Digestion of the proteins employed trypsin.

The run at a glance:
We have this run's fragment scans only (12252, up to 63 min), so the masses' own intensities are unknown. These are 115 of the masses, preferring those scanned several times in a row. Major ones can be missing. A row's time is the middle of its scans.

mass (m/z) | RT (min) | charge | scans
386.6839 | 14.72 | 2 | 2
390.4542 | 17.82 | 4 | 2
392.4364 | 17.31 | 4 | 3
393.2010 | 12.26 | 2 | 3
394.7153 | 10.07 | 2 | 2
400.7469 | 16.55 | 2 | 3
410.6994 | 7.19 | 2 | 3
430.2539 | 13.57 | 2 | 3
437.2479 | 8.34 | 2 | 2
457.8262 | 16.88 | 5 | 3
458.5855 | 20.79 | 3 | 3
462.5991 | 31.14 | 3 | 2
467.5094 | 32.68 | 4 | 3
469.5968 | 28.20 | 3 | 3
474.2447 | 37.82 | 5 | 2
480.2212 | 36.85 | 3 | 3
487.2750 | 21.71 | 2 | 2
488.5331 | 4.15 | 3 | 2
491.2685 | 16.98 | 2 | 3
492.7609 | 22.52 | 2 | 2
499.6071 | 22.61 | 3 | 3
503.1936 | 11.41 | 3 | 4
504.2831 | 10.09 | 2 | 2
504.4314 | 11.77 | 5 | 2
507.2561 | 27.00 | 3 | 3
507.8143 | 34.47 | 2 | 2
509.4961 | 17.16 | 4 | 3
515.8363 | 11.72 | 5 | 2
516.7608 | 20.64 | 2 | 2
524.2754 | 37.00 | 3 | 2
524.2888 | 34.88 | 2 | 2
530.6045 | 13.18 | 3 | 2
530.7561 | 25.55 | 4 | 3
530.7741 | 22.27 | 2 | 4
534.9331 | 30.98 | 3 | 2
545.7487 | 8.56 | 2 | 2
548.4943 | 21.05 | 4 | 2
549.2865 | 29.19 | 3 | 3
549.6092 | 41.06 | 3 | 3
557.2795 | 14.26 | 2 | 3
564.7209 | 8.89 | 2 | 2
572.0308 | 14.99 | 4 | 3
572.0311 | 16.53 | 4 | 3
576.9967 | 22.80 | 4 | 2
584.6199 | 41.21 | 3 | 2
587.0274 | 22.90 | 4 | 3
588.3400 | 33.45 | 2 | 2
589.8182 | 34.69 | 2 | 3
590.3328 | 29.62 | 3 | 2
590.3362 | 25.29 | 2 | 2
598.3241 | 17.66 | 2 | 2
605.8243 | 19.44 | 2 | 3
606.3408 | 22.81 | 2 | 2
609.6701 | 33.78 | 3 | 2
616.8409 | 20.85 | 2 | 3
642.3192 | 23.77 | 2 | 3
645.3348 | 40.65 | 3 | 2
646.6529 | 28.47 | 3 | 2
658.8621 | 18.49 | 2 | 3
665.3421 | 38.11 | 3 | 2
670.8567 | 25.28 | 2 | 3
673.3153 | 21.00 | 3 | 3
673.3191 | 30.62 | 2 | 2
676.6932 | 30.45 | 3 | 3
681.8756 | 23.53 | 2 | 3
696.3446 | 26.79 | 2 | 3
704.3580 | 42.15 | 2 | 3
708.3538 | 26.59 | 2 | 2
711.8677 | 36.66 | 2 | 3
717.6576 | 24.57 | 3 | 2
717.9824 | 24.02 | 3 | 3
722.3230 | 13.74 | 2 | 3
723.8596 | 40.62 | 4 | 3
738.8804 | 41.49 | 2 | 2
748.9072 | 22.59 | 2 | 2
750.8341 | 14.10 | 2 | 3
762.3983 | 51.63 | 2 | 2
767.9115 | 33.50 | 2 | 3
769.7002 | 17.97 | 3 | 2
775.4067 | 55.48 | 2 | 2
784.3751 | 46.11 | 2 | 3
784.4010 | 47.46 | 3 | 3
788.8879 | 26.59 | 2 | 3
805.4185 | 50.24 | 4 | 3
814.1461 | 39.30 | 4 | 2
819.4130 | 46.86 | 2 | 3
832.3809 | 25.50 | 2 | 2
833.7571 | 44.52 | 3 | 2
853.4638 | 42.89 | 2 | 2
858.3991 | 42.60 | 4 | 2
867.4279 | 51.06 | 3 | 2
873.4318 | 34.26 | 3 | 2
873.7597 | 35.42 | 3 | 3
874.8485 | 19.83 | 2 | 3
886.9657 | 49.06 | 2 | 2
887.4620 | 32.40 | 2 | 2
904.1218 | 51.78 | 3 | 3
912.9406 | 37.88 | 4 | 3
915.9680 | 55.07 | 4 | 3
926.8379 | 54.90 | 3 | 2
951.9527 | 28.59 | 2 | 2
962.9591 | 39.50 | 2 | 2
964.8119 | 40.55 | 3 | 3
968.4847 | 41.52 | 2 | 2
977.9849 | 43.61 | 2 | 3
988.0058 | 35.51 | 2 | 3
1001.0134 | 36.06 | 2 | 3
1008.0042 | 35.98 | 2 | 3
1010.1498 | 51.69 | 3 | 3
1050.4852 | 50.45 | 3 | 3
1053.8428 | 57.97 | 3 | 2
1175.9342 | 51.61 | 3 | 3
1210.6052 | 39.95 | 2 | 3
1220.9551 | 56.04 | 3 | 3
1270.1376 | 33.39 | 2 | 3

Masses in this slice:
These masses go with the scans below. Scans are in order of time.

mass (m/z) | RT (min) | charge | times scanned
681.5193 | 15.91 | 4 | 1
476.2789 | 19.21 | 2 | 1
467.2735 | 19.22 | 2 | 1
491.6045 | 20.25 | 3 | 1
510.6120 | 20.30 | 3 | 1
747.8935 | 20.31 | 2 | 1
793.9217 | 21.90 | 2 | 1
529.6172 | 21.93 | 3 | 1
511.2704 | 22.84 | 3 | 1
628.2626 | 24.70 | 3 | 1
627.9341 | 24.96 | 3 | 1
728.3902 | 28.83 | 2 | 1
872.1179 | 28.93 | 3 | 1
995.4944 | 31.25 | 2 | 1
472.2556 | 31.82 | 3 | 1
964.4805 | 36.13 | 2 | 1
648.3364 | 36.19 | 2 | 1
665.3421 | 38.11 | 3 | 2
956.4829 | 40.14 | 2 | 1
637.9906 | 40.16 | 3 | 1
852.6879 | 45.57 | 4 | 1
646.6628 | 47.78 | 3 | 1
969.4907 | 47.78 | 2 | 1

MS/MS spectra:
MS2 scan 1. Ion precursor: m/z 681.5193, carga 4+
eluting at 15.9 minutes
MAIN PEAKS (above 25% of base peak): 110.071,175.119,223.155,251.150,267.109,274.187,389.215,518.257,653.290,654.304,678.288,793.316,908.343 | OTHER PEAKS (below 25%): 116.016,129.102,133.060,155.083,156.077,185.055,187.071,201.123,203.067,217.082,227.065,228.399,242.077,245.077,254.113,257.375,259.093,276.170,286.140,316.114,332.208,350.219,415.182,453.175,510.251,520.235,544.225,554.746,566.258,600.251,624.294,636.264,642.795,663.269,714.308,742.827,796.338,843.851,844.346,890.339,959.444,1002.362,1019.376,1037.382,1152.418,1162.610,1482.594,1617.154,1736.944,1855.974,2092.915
Hits:
1. HLVC(cam)NGDKDC(cam)LDGSDEDDC(cam)EDVR | 0.99
Peaks accounted for: H immonium (110.071) | y_1 (175.119) | int SD-H2O (185.055) | int SD (203.067) | int DE-CO (217.082) | a_2 (223.155) | int DE-H2O (227.065) | int DE (245.077) | b_2 (251.150) | y_2 (274.187) | int LDG (286.140) | b_3-H2O (332.208) | b_3 (350.219) | y_3 (389.215) | b_4 (510.251) | y_4 (518.257) | b_9++ (520.235) | b_10++ (600.251) | b_5 (624.294) | y_5 (678.288) | b_12++ (714.308) | y_6 (793.316) | b_7 (796.338) | b_15++ (843.851) | b_15++ iso1 (844.346) | y_7-H2O (890.339) | y_7 (908.343) | y_8-H2O (1019.376) | y_8 (1037.382) | y_9 (1152.418)

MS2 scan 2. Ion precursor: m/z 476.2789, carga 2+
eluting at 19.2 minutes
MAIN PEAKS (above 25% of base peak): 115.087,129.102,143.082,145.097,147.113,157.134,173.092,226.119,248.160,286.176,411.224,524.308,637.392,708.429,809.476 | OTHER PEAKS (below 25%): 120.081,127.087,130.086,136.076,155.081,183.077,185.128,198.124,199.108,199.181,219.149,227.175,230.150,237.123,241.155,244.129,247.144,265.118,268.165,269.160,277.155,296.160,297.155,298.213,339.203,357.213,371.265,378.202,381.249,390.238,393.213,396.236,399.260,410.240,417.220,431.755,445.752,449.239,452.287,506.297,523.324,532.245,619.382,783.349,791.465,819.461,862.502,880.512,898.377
Hits:
1. AATALIYTK | 0.99
Peaks accounted for: a_2 (115.087) | y_1-H2O (129.102) | y_1-NH3 (130.086) | Y immonium (136.076) | b_2 (143.082) | int AT-CO (145.097) | y_1 (147.113) | int AT-H2O (155.081) | int AL-CO (157.134) | int AT (173.092) | int AL (185.128) | int LI-CO (199.181) | b_3-H2O (226.119) | int LI (227.175) | y_2-H2O (230.150) | int YT-CO (237.123) | b_3 (244.129) | y_2 (248.160) | int YT (265.118) | int TAL-H2O (268.165) | int IY (277.155) | int TAL (286.176) | b_4-H2O (297.155) | int ALI (298.213) | int ATAL (357.213) | int IYT (378.202) | int LIY (390.238) | y_3-H2O (393.213) | y_7-H2O++ (396.236) | int TALI (399.260) | b_5-H2O (410.240) | y_3 (411.224) | y_8-H2O++ (431.755) | y_4-H2O (506.297) | b_6-H2O (523.324) | y_4 (524.308) | y_5-H2O (619.382) | y_5 (637.392) | y_6 (708.429) | y_7-H2O (791.465) | y_7 (809.476) | y_8-H2O (862.502) | y_8 (880.512)

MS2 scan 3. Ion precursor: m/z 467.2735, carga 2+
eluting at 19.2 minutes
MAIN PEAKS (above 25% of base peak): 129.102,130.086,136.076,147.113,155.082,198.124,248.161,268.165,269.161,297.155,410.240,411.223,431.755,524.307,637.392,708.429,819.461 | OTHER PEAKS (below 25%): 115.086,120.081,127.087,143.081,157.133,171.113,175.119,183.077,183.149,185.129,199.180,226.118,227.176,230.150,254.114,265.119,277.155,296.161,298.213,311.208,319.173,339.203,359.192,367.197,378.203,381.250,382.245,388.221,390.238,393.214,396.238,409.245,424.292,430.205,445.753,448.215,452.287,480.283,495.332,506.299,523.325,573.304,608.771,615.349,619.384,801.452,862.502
Compared with scan 2, the neutral mass is about 18.01 Da lighter. The peaks in common include scan 2's b_2, y_1, y_2, y_3, y_4, y_5 and y_6. Shifted by that mass: scan 2's b_3 to 226.118, y_8 to 862.502.
Hits:
1. AAT(-h2o)ALIYTK | 0.90
Peaks accounted for: a_2 (115.086) | int AT(-h2o)-CO (127.087) | y_1-H2O (129.102) | y_1-NH3 (130.086) | Y immonium (136.076) | b_2 (143.081) | y_1 (147.113) | int AT(-h2o) (155.082) | int AL-CO (157.133) | int AL (185.129) | a_3 (198.124) | int LI-CO (199.180) | b_3 (226.118) | int LI (227.176) | y_2-H2O (230.150) | y_2 (248.161) | int YT (265.119) | int T(-h2o)AL (268.165) | a_4 (269.161) | int IY (277.155) | b_4 (297.155) | int ALI (298.213) | int AT(-h2o)AL (339.203) | int IYT (378.203) | int T(-h2o)ALI (381.250) | a_5 (382.245) | int LIY (390.238) | y_3-H2O (393.214) | y_7++ (396.238) | b_5 (410.240) | y_3 (411.223) | y_8++ (431.755) | a_6 (495.332) | y_4-H2O (506.299) | b_6 (523.325) | y_4 (524.307) | y_5-H2O (619.384) | y_5 (637.392) | y_6 (708.429) | y_8 (862.502)

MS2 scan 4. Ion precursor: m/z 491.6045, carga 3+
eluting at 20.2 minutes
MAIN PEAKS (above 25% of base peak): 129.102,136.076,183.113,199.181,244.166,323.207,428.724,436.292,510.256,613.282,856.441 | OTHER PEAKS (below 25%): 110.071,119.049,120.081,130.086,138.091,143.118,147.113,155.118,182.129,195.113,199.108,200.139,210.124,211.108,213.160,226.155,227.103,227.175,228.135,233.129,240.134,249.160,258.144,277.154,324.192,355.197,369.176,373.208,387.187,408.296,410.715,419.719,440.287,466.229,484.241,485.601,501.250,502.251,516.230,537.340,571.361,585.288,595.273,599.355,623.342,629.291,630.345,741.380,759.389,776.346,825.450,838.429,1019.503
Hits:
1. QVLLYPEKEEPK | 0.99
Peaks accounted for: y_1-H2O (129.102) | y_1-NH3 (130.086) | Y immonium (136.076) | y_1 (147.113) | int PE-CO (199.108) | int LL-CO (199.181) | a_2 (200.139) | b_2-H2O (210.124) | b_2-NH3 (211.108) | int VL (213.160) | y_2-H2O (226.155) | int PE (227.103) | int LL (227.175) | b_2 (228.135) | int EK-H2O (240.134) | y_2 (244.166) | int LY-CO (249.160) | int EK (258.144) | int LY (277.154) | b_3-H2O (323.207) | b_3-NH3 (324.192) | y_3-H2O (355.197) | int EKE-H2O (369.176) | y_3 (373.208) | int EKE (387.187) | y_7-H2O++ (419.719) | y_7++ (428.724) | b_4-H2O (436.292) | y_4-H2O (484.241) | precursor-H2O+++ (485.601) | y_8-H2O++ (501.250) | y_4 (502.251) | y_8++ (510.256) | int EKEE (516.230) | b_5-H2O (599.355) | int PEKEE (613.282) | y_10++ (623.342) | y_5 (630.345) | y_6-H2O (741.380) | y_6 (759.389) | b_7-H2O (825.450) | y_7-H2O (838.429) | y_7 (856.441) | y_8 (1019.503)

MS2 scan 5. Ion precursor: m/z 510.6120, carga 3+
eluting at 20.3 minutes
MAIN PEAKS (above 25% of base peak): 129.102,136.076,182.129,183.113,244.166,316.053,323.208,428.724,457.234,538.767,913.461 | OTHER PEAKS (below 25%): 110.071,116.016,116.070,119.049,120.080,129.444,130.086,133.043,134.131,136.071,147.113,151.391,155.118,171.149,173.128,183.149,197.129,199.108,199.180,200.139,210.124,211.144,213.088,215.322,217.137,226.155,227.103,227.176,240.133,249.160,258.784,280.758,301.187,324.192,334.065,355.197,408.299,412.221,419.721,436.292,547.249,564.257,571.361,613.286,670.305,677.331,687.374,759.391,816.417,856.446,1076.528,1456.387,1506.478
Hits:
1. QVLLYPEKEE(cam)PK | 0.25
2. QVLLYPEK(cam)EEPK | 0.25
3. QVLLYPEKE(cam)EPK | 0.20
Peaks accounted for (first sequence): y_1-H2O (129.102) | y_1-NH3 (130.086) | Y immonium (136.076) | y_1 (147.113) | int PE-CO (199.108) | int LL-CO (199.180) | a_2 (200.139) | b_2-H2O (210.124) | y_2-H2O (226.155) | int PE (227.103) | int LL (227.176) | y_2 (244.166) | b_3-H2O (323.208) | b_3-NH3 (324.192) | int PEK (355.197) | y_3-H2O (412.221) | b_4-H2O (436.292) | y_7++ (457.234) | y_8++ (538.767) | int PEKEE(cam) (670.305) | y_5 (687.374) | y_6 (816.417) | y_7 (913.461) | y_8 (1076.528)

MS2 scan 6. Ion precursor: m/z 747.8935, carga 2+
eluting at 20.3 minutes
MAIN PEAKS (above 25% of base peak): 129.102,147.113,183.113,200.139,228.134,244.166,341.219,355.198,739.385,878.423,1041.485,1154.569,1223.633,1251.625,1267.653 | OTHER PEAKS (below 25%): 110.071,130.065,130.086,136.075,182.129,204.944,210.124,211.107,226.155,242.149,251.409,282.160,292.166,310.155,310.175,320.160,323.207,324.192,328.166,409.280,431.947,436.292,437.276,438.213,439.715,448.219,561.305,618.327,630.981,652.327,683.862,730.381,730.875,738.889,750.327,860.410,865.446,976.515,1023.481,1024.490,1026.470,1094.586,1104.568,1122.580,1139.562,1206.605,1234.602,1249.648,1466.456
Compared with scan 4, the neutral mass is about 21.98 Da heavier. Recurring here: scan 4's b_2, y_1 and y_2. Shifted by that mass, divided by the ion's charge: that scan's y_5 to 652.327, y_7 to 878.423, y_7++ to 439.715, y_8 to 1041.485.
Hits:
1. QVLLYPEKEEPK, carrying a sodium ion in place of a proton (+21.982 Da) at an undetermined site | 0.90
Peaks accounted for: y_1-H2O (129.102) | y_1-NH3 (130.086) | Y immonium (136.075) | y_1 (147.113) | a_2 (200.139) | b_2-H2O (210.124) | b_2-NH3 (211.107) | y_2-H2O (226.155) | b_2 (228.134) | y_2 (244.166) | b_3-H2O (323.207) | b_3-NH3 (324.192) | b_3 (341.219) | y_3-H2O (355.198) | b_4-H2O (436.292) | b_4-NH3 (437.276) | y_7++ (439.715) | y_5 (652.327) | y_11++ (683.862) | precursor-H2O++ (738.889) | precursor-NH3++ (739.385) | y_7-H2O (860.410) | y_7 (878.423) | y_8-H2O (1023.481) | y_8-H2O iso1 (1024.490) | y_8 (1041.485) | a_9 (1094.586) | b_9-H2O (1104.568) | b_9 (1122.580) | y_9 (1154.569) | a_10 (1223.633) | b_10-NH3 (1234.602) | y_10-H2O (1249.648) | b_10 (1251.625) | y_10 (1267.653)

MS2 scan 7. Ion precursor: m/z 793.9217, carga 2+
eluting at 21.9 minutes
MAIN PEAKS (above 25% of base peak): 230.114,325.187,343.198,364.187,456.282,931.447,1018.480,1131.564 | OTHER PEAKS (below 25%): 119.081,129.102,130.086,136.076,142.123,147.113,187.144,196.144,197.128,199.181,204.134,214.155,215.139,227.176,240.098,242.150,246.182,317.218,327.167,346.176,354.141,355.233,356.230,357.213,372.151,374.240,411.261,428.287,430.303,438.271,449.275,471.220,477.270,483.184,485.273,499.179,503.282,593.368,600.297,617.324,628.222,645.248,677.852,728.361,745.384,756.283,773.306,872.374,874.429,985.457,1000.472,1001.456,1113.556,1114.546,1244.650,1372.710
Hits:
1. ITQLLSGEQNEQVK | 0.99
Peaks accounted for: y_1-H2O (129.102) | y_1-NH3 (130.086) | y_1 (147.113) | a_2 (187.144) | b_2-H2O (197.128) | int LL-CO (199.181) | int QL-CO (214.155) | b_2 (215.139) | int LL (227.176) | int TQ (230.114) | int QL (242.150) | y_2 (246.182) | b_3-H2O (325.187) | b_3 (343.198) | int EQN-H2O (354.141) | int QLL (355.233) | y_3-H2O (356.230) | y_3-NH3 (357.213) | int EQN (372.151) | y_3 (374.240) | a_4 (428.287) | b_4-H2O (438.271) | b_4 (456.282) | int NEQV (471.220) | y_4-H2O (485.273) | y_4 (503.282) | y_5-NH3 (600.297) | y_5 (617.324) | y_12-H2O++ (677.852) | y_6-NH3 (728.361) | y_6 (745.384) | y_7 (874.429) | y_8 (931.447) | y_9-H2O (1000.472) | y_9-NH3 (1001.456) | y_9 (1018.480) | y_10-H2O (1113.556) | y_10-NH3 (1114.546) | y_10 (1131.564) | y_11 (1244.650) | y_12 (1372.710)

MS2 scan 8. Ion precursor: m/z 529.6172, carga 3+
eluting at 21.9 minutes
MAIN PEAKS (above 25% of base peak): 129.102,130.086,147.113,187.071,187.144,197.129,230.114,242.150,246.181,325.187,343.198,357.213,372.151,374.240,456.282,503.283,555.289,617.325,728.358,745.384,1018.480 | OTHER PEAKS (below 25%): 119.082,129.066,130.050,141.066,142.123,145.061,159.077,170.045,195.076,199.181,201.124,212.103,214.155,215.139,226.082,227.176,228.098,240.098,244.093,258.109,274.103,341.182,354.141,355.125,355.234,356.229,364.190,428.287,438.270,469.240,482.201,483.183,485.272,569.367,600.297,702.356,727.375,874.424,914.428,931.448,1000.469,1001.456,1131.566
Same neutral mass as scan 7, at another charge and at about the same time. Recurring here: that scan's y_3, y_4, y_5, y_6, y_7, y_8, y_9 and y_10.
Hits:
1. ITQLLSGEQNEQVK | 0.99
Peaks accounted for: y_1-H2O (129.102) | y_1-NH3 (130.086) | int SG (145.061) | y_1 (147.113) | int GE-CO (159.077) | int GE (187.071) | a_2 (187.144) | b_2-H2O (197.129) | int LL-CO (199.181) | int LS (201.124) | int TQ-H2O (212.103) | int QL-CO (214.155) | b_2 (215.139) | int NE-H2O (226.082) | int LL (227.176) | int TQ (230.114) | int EQ-H2O (240.098) | int QL (242.150) | int NE (244.093) | y_2 (246.181) | int EQ (258.109) | int SGE (274.103) | b_3-H2O (325.187) | b_3 (343.198) | int EQN-H2O (354.141) | int QLL (355.234) | y_3-H2O (356.229) | y_3-NH3 (357.213) | y_6-H2O++ (364.190) | int EQN (372.151) | y_3 (374.240) | a_4 (428.287) | b_4-H2O (438.270) | b_4 (456.282) | y_4-H2O (485.272) | y_4 (503.283) | b_5 (569.367) | y_5-NH3 (600.297) | y_5 (617.325) | y_6-H2O (727.375) | y_6-NH3 (728.358) | y_6 (745.384) | y_7 (874.424) | y_8-NH3 (914.428) | y_8 (931.448) | y_9-H2O (1000.469) | y_9-NH3 (1001.456) | y_9 (1018.480) | y_10 (1131.566)

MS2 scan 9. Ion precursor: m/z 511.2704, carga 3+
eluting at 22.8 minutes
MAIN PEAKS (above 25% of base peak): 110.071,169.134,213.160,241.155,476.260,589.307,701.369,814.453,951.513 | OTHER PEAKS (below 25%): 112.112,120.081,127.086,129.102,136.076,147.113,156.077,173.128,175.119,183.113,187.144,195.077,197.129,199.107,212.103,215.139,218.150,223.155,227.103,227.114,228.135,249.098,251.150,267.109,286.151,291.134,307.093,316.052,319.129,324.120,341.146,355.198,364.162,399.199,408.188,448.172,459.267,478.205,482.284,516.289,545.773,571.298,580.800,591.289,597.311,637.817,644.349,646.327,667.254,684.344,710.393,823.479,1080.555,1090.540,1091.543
Hits:
1. (+26)-TLNPEHLGQGGVQR | 0.70
Peaks accounted for: H immonium (110.071) | y_1 (175.119) | int PE-CO (199.107) | int NP (212.103) | a_2 (213.160) | int HL-CO (223.155) | int PE (227.103) | int LN (228.135) | b_2 (241.155) | int EH-H2O (249.098) | int HL (251.150) | int EH (267.109) | y_2-NH3 (286.151) | int NPE (341.146) | b_3 (355.198) | int PEH (364.162) | y_4 (459.267) | y_9++ (476.260) | int NPEH (478.205) | y_5 (516.289) | y_11-NH3++ (580.800) | y_11++ (589.307) | y_12-NH3++ (637.817) | y_6 (644.349) | y_12++ (646.327) | y_7-NH3 (684.344) | y_7 (701.369) | y_8 (814.453) | y_9 (951.513) | y_10 (1080.555)

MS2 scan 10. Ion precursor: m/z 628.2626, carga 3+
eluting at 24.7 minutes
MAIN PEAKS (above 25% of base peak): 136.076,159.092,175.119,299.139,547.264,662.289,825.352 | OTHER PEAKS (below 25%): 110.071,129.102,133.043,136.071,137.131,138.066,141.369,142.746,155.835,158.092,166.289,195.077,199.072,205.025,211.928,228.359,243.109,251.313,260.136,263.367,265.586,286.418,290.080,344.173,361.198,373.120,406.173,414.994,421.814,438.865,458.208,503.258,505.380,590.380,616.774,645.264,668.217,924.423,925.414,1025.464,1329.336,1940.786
Hits:
1. YYGGQC(cam)ETVYN(deam)GEWR | 0.99
Peaks accounted for: C(cam) immonium (133.043) | Y immonium (136.076) | y_1-NH3 (158.092) | W immonium (159.092) | y_1 (175.119) | int GGQ (243.109) | int C(cam)E (290.080) | a_2 (299.139) | y_2-NH3 (344.173) | y_2 (361.198) | int YGGQ (406.173) | y_4 (547.264) | y_5-NH3 (645.264) | y_5 (662.289) | y_6 (825.352) | y_7 (924.423) | y_8 (1025.464)

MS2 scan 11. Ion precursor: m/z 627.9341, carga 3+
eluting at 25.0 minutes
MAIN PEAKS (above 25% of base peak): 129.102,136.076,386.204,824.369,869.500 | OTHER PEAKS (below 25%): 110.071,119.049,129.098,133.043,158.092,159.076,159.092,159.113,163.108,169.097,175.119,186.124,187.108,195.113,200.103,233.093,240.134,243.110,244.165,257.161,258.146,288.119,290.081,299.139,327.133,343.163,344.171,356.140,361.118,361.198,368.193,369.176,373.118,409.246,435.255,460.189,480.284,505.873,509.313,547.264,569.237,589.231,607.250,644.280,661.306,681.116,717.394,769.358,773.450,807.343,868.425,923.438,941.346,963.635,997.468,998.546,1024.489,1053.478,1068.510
Against scan 10, the neutral mass is about 0.99 Da lighter. Recurring here: that scan's y_1, y_2 and y_4. Shifted by that mass: that scan's y_5 to 661.306, y_6 to 824.369, y_7 to 923.438, y_8 to 1024.489.
Hits:
1. YYGGQC(cam)ETVYNGEWR | 0.99
Peaks accounted for: C(cam) immonium (133.043) | Y immonium (136.076) | y_1-NH3 (158.092) | W immonium (159.092) | y_1 (175.119) | int GGQ (243.110) | a_2 (299.139) | b_2 (327.133) | y_2-NH3 (344.171) | y_2 (361.198) | y_4 (547.264) | b_5 (569.237) | y_5-NH3 (644.280) | y_5 (661.306) | y_6-NH3 (807.343) | y_6 (824.369) | y_7 (923.438) | b_8-H2O (941.346) | y_8 (1024.489)

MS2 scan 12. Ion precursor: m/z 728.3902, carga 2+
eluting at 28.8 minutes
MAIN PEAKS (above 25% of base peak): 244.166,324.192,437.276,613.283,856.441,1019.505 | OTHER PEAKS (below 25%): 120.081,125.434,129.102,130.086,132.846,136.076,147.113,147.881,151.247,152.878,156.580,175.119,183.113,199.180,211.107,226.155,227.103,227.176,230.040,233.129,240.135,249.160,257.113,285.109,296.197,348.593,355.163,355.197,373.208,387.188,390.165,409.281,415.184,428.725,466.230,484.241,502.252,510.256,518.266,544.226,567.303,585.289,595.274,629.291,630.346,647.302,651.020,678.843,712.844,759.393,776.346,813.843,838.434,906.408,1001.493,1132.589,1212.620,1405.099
Relative to scan 4, this peptide measures about 17.03 Da lighter. The peaks in common include that scan's y_3, y_4, y_5, y_6, y_7, y_7++, y_8 and y_8++. Moved by the same mass: scan 4's b_2 to 211.107.
Hits:
1. (pyro)-QVLLYPEKEEPK | 0.99
Peaks accounted for: y_1-H2O (129.102) | y_1-NH3 (130.086) | Y immonium (136.076) | y_1 (147.113) | a_2 (183.113) | int LL-CO (199.180) | b_2 (211.107) | y_2-H2O (226.155) | int PE (227.103) | int LL (227.176) | y_2 (244.166) | a_3 (296.197) | b_3 (324.192) | y_3-H2O (355.197) | y_3 (373.208) | int EKE (387.188) | int YPE (390.165) | a_4 (409.281) | y_7++ (428.725) | b_4 (437.276) | y_4-H2O (484.241) | y_4 (502.252) | y_8++ (510.256) | int PEKEE (613.283) | y_5 (630.346) | y_6 (759.393) | y_7-H2O (838.434) | y_7 (856.441) | y_8-H2O (1001.493) | y_8 (1019.505) | y_9 (1132.589) | b_10 (1212.620)

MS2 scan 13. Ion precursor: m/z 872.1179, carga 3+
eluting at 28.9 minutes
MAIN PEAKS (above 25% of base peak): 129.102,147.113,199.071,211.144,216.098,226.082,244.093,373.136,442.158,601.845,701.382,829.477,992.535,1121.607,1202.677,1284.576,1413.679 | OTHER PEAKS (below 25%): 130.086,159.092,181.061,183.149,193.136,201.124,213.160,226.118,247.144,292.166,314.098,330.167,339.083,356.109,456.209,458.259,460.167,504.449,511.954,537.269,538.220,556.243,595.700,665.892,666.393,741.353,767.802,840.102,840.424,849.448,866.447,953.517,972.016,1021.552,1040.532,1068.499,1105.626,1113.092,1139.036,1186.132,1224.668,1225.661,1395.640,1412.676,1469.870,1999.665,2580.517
Hits:
1. NEESLVFVQTDKPIYKPEQTVK, carrying a sodium ion in place of a proton (+21.982 Da) at an undetermined site | 0.90
Peaks accounted for: y_1-H2O (129.102) | y_1-NH3 (130.086) | y_1 (147.113) | int PI-CO (183.149) | int SL (201.124) | int PI (211.144) | int LV (213.160) | a_2 (216.098) | b_2-H2O (226.082) | b_2 (244.093) | int VF (247.144) | int YK (292.166) | int ESL (330.167) | b_3-NH3 (356.109) | b_3 (373.136) | b_4-H2O (442.158) | int PEQT (456.209) | y_4-NH3 (458.259) | b_4 (460.167) | y_10++ (601.845) | y_11++ (665.892) | y_11++ iso1 (666.393) | y_6 (701.382) | y_7 (829.477) | precursor-NH3+++ (866.447) | y_16++ (972.016) | y_8 (992.535) | y_17++ (1021.552) | y_9 (1105.626) | y_19-NH3++ (1113.092) | y_19++ (1121.607) | y_20++ (1186.132) | y_10 (1202.677) | b_11 (1284.576) | b_12-NH3 (1395.640) | b_12 (1412.676) | b_12 iso1 (1413.679)

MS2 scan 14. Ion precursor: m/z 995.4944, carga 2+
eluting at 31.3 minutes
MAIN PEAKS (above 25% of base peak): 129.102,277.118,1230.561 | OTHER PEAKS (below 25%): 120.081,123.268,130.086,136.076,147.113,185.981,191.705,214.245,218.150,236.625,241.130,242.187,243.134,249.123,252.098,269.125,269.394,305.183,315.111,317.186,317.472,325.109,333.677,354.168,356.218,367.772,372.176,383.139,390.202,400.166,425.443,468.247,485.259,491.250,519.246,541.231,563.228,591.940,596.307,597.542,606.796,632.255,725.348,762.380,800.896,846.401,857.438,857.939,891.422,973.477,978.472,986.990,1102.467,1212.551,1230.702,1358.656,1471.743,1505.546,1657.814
Hits:
1. FELELKPTGEVEQYSAK, carrying a sodium ion in place of a proton (+21.982 Da) at an undetermined site | 0.90
Peaks accounted for: F immonium (120.081) | y_1-H2O (129.102) | y_1-NH3 (130.086) | Y immonium (136.076) | y_1 (147.113) | y_2 (218.150) | int LK (242.187) | int EL (243.134) | a_2 (249.123) | b_2 (277.118) | y_3 (305.183) | int ELE-H2O (354.168) | int LEL (356.218) | int ELE (372.176) | b_3 (390.202) | y_4 (468.247) | int ELEL (485.259) | a_4 (491.250) | b_4 (519.246) | y_5 (596.307) | y_6 (725.348) | y_14++ (800.896) | y_15++ (857.438) | y_11-H2O (1212.551) | y_11 (1230.561) | y_12 (1358.656) | y_13 (1471.743)

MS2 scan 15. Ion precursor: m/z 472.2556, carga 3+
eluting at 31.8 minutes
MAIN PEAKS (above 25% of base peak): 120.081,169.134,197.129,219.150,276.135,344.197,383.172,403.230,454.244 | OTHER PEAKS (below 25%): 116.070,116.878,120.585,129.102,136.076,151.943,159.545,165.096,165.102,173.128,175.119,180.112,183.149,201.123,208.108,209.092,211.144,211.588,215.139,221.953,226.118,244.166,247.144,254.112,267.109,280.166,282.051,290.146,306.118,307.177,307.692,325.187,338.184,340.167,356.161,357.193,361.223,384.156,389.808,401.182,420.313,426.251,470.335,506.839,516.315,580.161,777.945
Hits: no peptide assigned

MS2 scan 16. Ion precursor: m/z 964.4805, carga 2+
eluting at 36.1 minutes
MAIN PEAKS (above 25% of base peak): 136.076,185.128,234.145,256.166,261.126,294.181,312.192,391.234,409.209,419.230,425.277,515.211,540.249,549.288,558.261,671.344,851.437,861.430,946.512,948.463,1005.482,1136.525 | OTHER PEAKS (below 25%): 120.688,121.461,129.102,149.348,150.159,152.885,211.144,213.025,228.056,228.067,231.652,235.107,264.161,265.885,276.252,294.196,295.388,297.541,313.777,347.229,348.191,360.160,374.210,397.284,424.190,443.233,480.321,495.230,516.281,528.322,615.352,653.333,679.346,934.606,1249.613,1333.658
Hits:
1. LAAYLM(ox)LMGSPSQSDISK | 0.99
Peaks accounted for: y_1-H2O (129.102) | Y immonium (136.076) | b_2 (185.128) | y_2 (234.145) | b_3 (256.166) | y_3 (347.229) | int AYL (348.191) | int LM(ox)L (374.210) | a_4 (391.234) | b_4 (419.230) | int YLM(ox) (424.190) | int AYLM(ox) (495.230) | int PSQSD (515.211) | y_5 (549.288) | b_6-CH4SO (615.352) | b_6 (679.346) | y_8 (861.430) | y_9 (948.463) | y_10 (1005.482) | y_11 (1136.525) | y_12 (1249.613)

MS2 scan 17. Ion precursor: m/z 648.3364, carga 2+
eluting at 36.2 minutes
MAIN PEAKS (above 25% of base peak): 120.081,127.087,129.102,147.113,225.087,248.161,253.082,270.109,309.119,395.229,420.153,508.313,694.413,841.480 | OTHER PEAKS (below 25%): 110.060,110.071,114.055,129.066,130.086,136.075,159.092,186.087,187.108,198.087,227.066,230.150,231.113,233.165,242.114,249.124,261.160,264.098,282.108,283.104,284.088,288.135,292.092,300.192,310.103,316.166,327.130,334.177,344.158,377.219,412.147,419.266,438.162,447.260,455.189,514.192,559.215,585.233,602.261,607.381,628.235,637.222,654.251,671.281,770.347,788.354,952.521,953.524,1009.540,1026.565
Hits:
1. (+26)-QDGQFSVLFTK | 0.50
Peaks accounted for: F immonium (120.081) | a_1 (127.087) | y_1-H2O (129.102) | y_1-NH3 (130.086) | y_1 (147.113) | int GQ (186.087) | int SV (187.108) | y_2-H2O (230.150) | int FT-H2O (231.113) | int LF-CO (233.165) | a_2 (242.114) | y_2 (248.161) | int FT (249.124) | b_2-NH3 (253.082) | int LF (261.160) | b_2 (270.109) | int SVL (300.192) | b_3-H2O (309.119) | b_3-NH3 (310.103) | int FSV-H2O (316.166) | b_3 (327.130) | int FSV (334.177) | y_3-H2O (377.219) | y_3 (395.229) | b_4-NH3 (438.162) | int FSVL (447.260) | b_4 (455.189) | y_4 (508.313) | b_5-NH3 (585.233) | b_5 (602.261) | y_5 (607.381) | b_6-H2O (671.281) | y_6 (694.413) | b_7-H2O (770.347) | b_7 (788.354) | y_7 (841.480) | y_8-NH3 (952.521) | y_8-NH3 iso1 (953.524) | y_9-NH3 (1009.540) | y_9 (1026.565)

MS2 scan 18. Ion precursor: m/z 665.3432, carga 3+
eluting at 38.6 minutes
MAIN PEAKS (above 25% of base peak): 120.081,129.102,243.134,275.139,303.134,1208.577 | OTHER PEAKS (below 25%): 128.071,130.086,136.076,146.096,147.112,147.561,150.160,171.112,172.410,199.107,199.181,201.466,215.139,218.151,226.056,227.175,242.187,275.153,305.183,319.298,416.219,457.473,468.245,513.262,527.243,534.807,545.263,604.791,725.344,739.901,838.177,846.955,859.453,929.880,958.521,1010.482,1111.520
Relative to scan 14, this peptide measures about 4.03 Da heavier. Recurring here: that scan's y_1, y_2, y_3, y_4 and y_6.
Hits:
1. (+26)-FELELKPTGEVEQYSAK | 0.90
Peaks accounted for: F immonium (120.081) | y_1-H2O (129.102) | y_1-NH3 (130.086) | Y immonium (136.076) | a_1 (146.096) | y_1 (147.112) | int PT-CO (171.112) | int PT (199.107) | int EL-CO (215.139) | y_2 (218.151) | int LK (242.187) | int EL (243.134) | a_2 (275.139) | b_2 (303.134) | y_3 (305.183) | b_3 (416.219) | y_4 (468.245) | b_4-H2O (527.243) | b_4 (545.263) | y_11++ (604.791) | y_6 (725.344) | y_9 (1010.482) | y_10 (1111.520) | y_11 (1208.577)

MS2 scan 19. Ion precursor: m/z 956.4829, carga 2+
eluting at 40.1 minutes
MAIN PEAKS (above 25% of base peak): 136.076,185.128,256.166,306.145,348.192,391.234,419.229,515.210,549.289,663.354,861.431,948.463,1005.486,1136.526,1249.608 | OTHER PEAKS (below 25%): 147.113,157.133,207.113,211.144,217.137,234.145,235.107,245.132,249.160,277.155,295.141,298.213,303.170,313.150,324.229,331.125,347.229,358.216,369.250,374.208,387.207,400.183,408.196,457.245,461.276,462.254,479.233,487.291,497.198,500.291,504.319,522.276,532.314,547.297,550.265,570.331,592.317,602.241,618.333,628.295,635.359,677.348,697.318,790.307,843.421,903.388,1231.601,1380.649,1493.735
Compared with scan 16, the neutral mass is about 16.00 Da lighter. The peaks in common include scan 16's y_2, y_3, y_5, y_8, y_9, y_10, y_11 and y_12. Moved by the same mass: scan 16's b_6 to 663.354.
Hits:
1. LAAYLMLMGSPSQSDISK | 0.99
Peaks accounted for: Y immonium (136.076) | y_1 (147.113) | a_2 (157.133) | b_2 (185.128) | int AY-CO (207.113) | int LM-CO (217.137) | y_2 (234.145) | int AY (235.107) | int LM (245.132) | int YL-CO (249.160) | b_3 (256.166) | int YL (277.155) | int PSQ-H2O (295.141) | int AAY (306.145) | int PSQ (313.150) | int QSD (331.125) | y_3 (347.229) | int AYL (348.192) | int LML (358.216) | a_4 (391.234) | int SPSQ (400.183) | int YLM (408.196) | b_4 (419.229) | y_4 (462.254) | int AYLM (479.233) | a_5 (504.319) | int PSQSD (515.210) | b_5 (532.314) | y_5 (549.289) | int PSQSDI (628.295) | a_6 (635.359) | b_6 (663.354) | y_6 (677.348) | y_8-H2O (843.421) | y_8 (861.431) | y_9 (948.463) | y_10 (1005.486) | y_11 (1136.526) | y_12-H2O (1231.601) | y_12 (1249.608) | y_13 (1380.649) | y_14 (1493.735)

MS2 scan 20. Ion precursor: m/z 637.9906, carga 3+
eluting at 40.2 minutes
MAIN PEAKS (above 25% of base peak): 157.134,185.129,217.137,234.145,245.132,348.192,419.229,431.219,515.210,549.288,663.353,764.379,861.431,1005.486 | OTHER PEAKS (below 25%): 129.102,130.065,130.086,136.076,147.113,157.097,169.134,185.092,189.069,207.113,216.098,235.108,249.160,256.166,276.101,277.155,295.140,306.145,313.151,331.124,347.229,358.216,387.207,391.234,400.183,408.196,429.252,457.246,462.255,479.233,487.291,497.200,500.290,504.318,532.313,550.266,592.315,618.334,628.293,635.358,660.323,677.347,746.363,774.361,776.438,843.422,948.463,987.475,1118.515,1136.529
The same neutral mass as scan 19, in a different charge state and at about the same time. The peaks in common include that scan's y_3, y_4, y_5, y_6, y_8, y_9, y_10 and y_11.
Hits:
1. LAAYLMLMGSPSQSDISK | 0.99
Peaks accounted for: y_1-H2O (129.102) | y_1-NH3 (130.086) | Y immonium (136.076) | y_1 (147.113) | int SP-CO (157.097) | a_2 (157.134) | int SP (185.092) | b_2 (185.129) | int MG (189.069) | int AY-CO (207.113) | int SQ (216.098) | int LM-CO (217.137) | y_2 (234.145) | int AY (235.108) | int LM (245.132) | int YL-CO (249.160) | b_3 (256.166) | int MGS (276.101) | int YL (277.155) | int PSQ-H2O (295.140) | int AAY (306.145) | int PSQ (313.151) | int QSD (331.124) | y_3 (347.229) | int AYL (348.192) | int LML (358.216) | a_4 (391.234) | int SPSQ (400.183) | int YLM (408.196) | b_4 (419.229) | y_8++ (431.219) | y_4 (462.255) | int AYLM (479.233) | a_5 (504.318) | int PSQSD (515.210) | b_5 (532.313) | y_5 (549.288) | int PSQSDI (628.293) | a_6 (635.358) | y_6-NH3 (660.323) | b_6 (663.353) | y_6 (677.347) | y_7-H2O (746.363) | y_7 (764.379) | b_7 (776.438) | y_8-H2O (843.422) | y_8 (861.431) | y_9 (948.463) | y_10-H2O (987.475) | y_10 (1005.486) | y_11-H2O (1118.515) | y_11 (1136.529)

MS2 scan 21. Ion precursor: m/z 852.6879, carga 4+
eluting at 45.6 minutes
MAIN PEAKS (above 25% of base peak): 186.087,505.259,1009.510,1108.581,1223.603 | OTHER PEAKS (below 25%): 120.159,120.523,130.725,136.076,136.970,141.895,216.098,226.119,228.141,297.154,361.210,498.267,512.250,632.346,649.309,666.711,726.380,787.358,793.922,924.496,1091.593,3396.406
Hits:
1. ANLGPQLTQVSVLQYGSNTNVDVPWDIHVDK | 0.60
Peaks accounted for: Y immonium (136.076) | b_2 (186.087) | int NT (216.098) | int PQ (226.119) | y_3 (361.210) | y_4 (498.267) | y_8++ (505.259) | int PWDI (512.250) | int PWDIH (649.309) | y_6 (726.380) | y_8 (1009.510) | b_11-H2O (1091.593) | y_9 (1108.581) | y_10 (1223.603)

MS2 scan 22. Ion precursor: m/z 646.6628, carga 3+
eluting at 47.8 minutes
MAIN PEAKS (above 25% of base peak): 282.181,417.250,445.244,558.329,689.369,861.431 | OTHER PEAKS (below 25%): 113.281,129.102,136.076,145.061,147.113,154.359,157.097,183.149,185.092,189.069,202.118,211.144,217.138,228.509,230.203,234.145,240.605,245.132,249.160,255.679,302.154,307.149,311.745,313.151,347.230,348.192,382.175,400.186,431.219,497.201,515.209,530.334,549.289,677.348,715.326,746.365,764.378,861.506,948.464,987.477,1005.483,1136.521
Compared with scan 19, this peptide measures about 26.02 Da heavier. Recurring here: that scan's y_2, y_3, y_5, y_6, y_8, y_9, y_10 and y_11. Shifted by that mass: that scan's b_2 to 211.144, b_3 to 282.181, b_4 to 445.244, b_5 to 558.329, b_6 to 689.369.
Hits:
1. (+26)-LAAYLMLMGSPSQSDISK | 0.90
Peaks accounted for: y_1-H2O (129.102) | Y immonium (136.076) | int GS (145.061) | y_1 (147.113) | int SP-CO (157.097) | a_2 (183.149) | int SP (185.092) | int MG (189.069) | b_2 (211.144) | int LM-CO (217.138) | y_2 (234.145) | int LM (245.132) | b_3 (282.181) | int LMG (302.154) | int PSQ (313.151) | y_3 (347.230) | int AYL (348.192) | int SPSQ (400.186) | a_4 (417.250) | y_8++ (431.219) | b_4 (445.244) | int PSQSD (515.209) | a_5 (530.334) | y_5 (549.289) | b_5 (558.329) | y_6 (677.348) | b_6 (689.369) | y_7-H2O (746.365) | y_7 (764.378) | y_8 (861.431) | y_9 (948.464) | y_10-H2O (987.477) | y_10 (1005.483) | y_11 (1136.521)

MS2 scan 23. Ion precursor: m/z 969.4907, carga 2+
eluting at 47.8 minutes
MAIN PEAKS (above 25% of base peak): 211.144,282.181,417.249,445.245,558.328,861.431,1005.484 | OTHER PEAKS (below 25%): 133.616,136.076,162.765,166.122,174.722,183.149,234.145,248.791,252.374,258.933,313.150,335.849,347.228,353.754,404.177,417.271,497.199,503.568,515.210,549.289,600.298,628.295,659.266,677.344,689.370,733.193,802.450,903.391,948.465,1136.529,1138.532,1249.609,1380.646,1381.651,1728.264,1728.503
Same neutral mass as scan 22, in a different charge state and at about the same time. Recurring here: scan 22's y_2, y_3, y_5, y_6, y_8, y_9, y_10 and y_11.
Hits:
1. (+26)-LAAYLMLMGSPSQSDISK | 0.90
Peaks accounted for: Y immonium (136.076) | a_2 (183.149) | b_2 (211.144) | y_2 (234.145) | b_3 (282.181) | int PSQ (313.150) | y_3 (347.228) | a_4 (417.249) | b_4 (445.245) | int PSQSD (515.210) | y_5 (549.289) | b_5 (558.328) | int PSQSDI (628.295) | y_6 (677.344) | b_6 (689.370) | b_7 (802.450) | y_8 (861.431) | y_9 (948.465) | y_10 (1005.484) | y_11 (1136.529) | y_12 (1249.609) | y_13 (1380.646) | y_13 iso1 (1381.651)

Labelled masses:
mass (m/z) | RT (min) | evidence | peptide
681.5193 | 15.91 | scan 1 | HLVC(cam)NGDKDC(cam)LDGSDEDDC(cam)EDVR
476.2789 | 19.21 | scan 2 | AATALIYTK
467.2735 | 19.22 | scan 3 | AAT(-h2o)ALIYTK
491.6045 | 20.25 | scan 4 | QVLLYPEKEEPK
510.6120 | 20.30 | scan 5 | QVLLYPEKEE(cam)PK (only a guess)
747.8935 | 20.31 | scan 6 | QVLLYPEKEEPK and a sodium ion in place of a proton (+21.982 Da), position not fixed by the fragments
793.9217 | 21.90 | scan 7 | ITQLLSGEQNEQVK
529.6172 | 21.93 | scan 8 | ITQLLSGEQNEQVK
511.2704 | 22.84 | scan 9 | (+26)-TLNPEHLGQGGVQR (uncertain)
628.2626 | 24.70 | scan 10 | YYGGQC(cam)ETVYN(deam)GEWR
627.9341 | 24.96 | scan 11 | YYGGQC(cam)ETVYNGEWR
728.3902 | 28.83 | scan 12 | (pyro)-QVLLYPEKEEPK
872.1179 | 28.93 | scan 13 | NEESLVFVQTDKPIYKPEQTVK, carrying a sodium ion in place of a proton (+21.982 Da) at an undetermined site
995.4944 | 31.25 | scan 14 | FELELKPTGEVEQYSAK + a sodium ion in place of a proton (+21.982 Da) (site open)
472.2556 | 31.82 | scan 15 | no label
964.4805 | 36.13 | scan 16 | LAAYLM(ox)LMGSPSQSDISK
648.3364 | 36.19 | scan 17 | (+26)-QDGQFSVLFTK (only a guess)
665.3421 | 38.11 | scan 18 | (+26)-FELELKPTGEVEQYSAK
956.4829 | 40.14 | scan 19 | LAAYLMLMGSPSQSDISK
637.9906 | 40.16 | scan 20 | LAAYLMLMGSPSQSDISK
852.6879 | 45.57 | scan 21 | ANLGPQLTQVSVLQYGSNTNVDVPWDIHVDK (uncertain)
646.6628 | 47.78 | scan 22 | (+26)-LAAYLMLMGSPSQSDISK
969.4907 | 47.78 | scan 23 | (+26)-LAAYLMLMGSPSQSDISK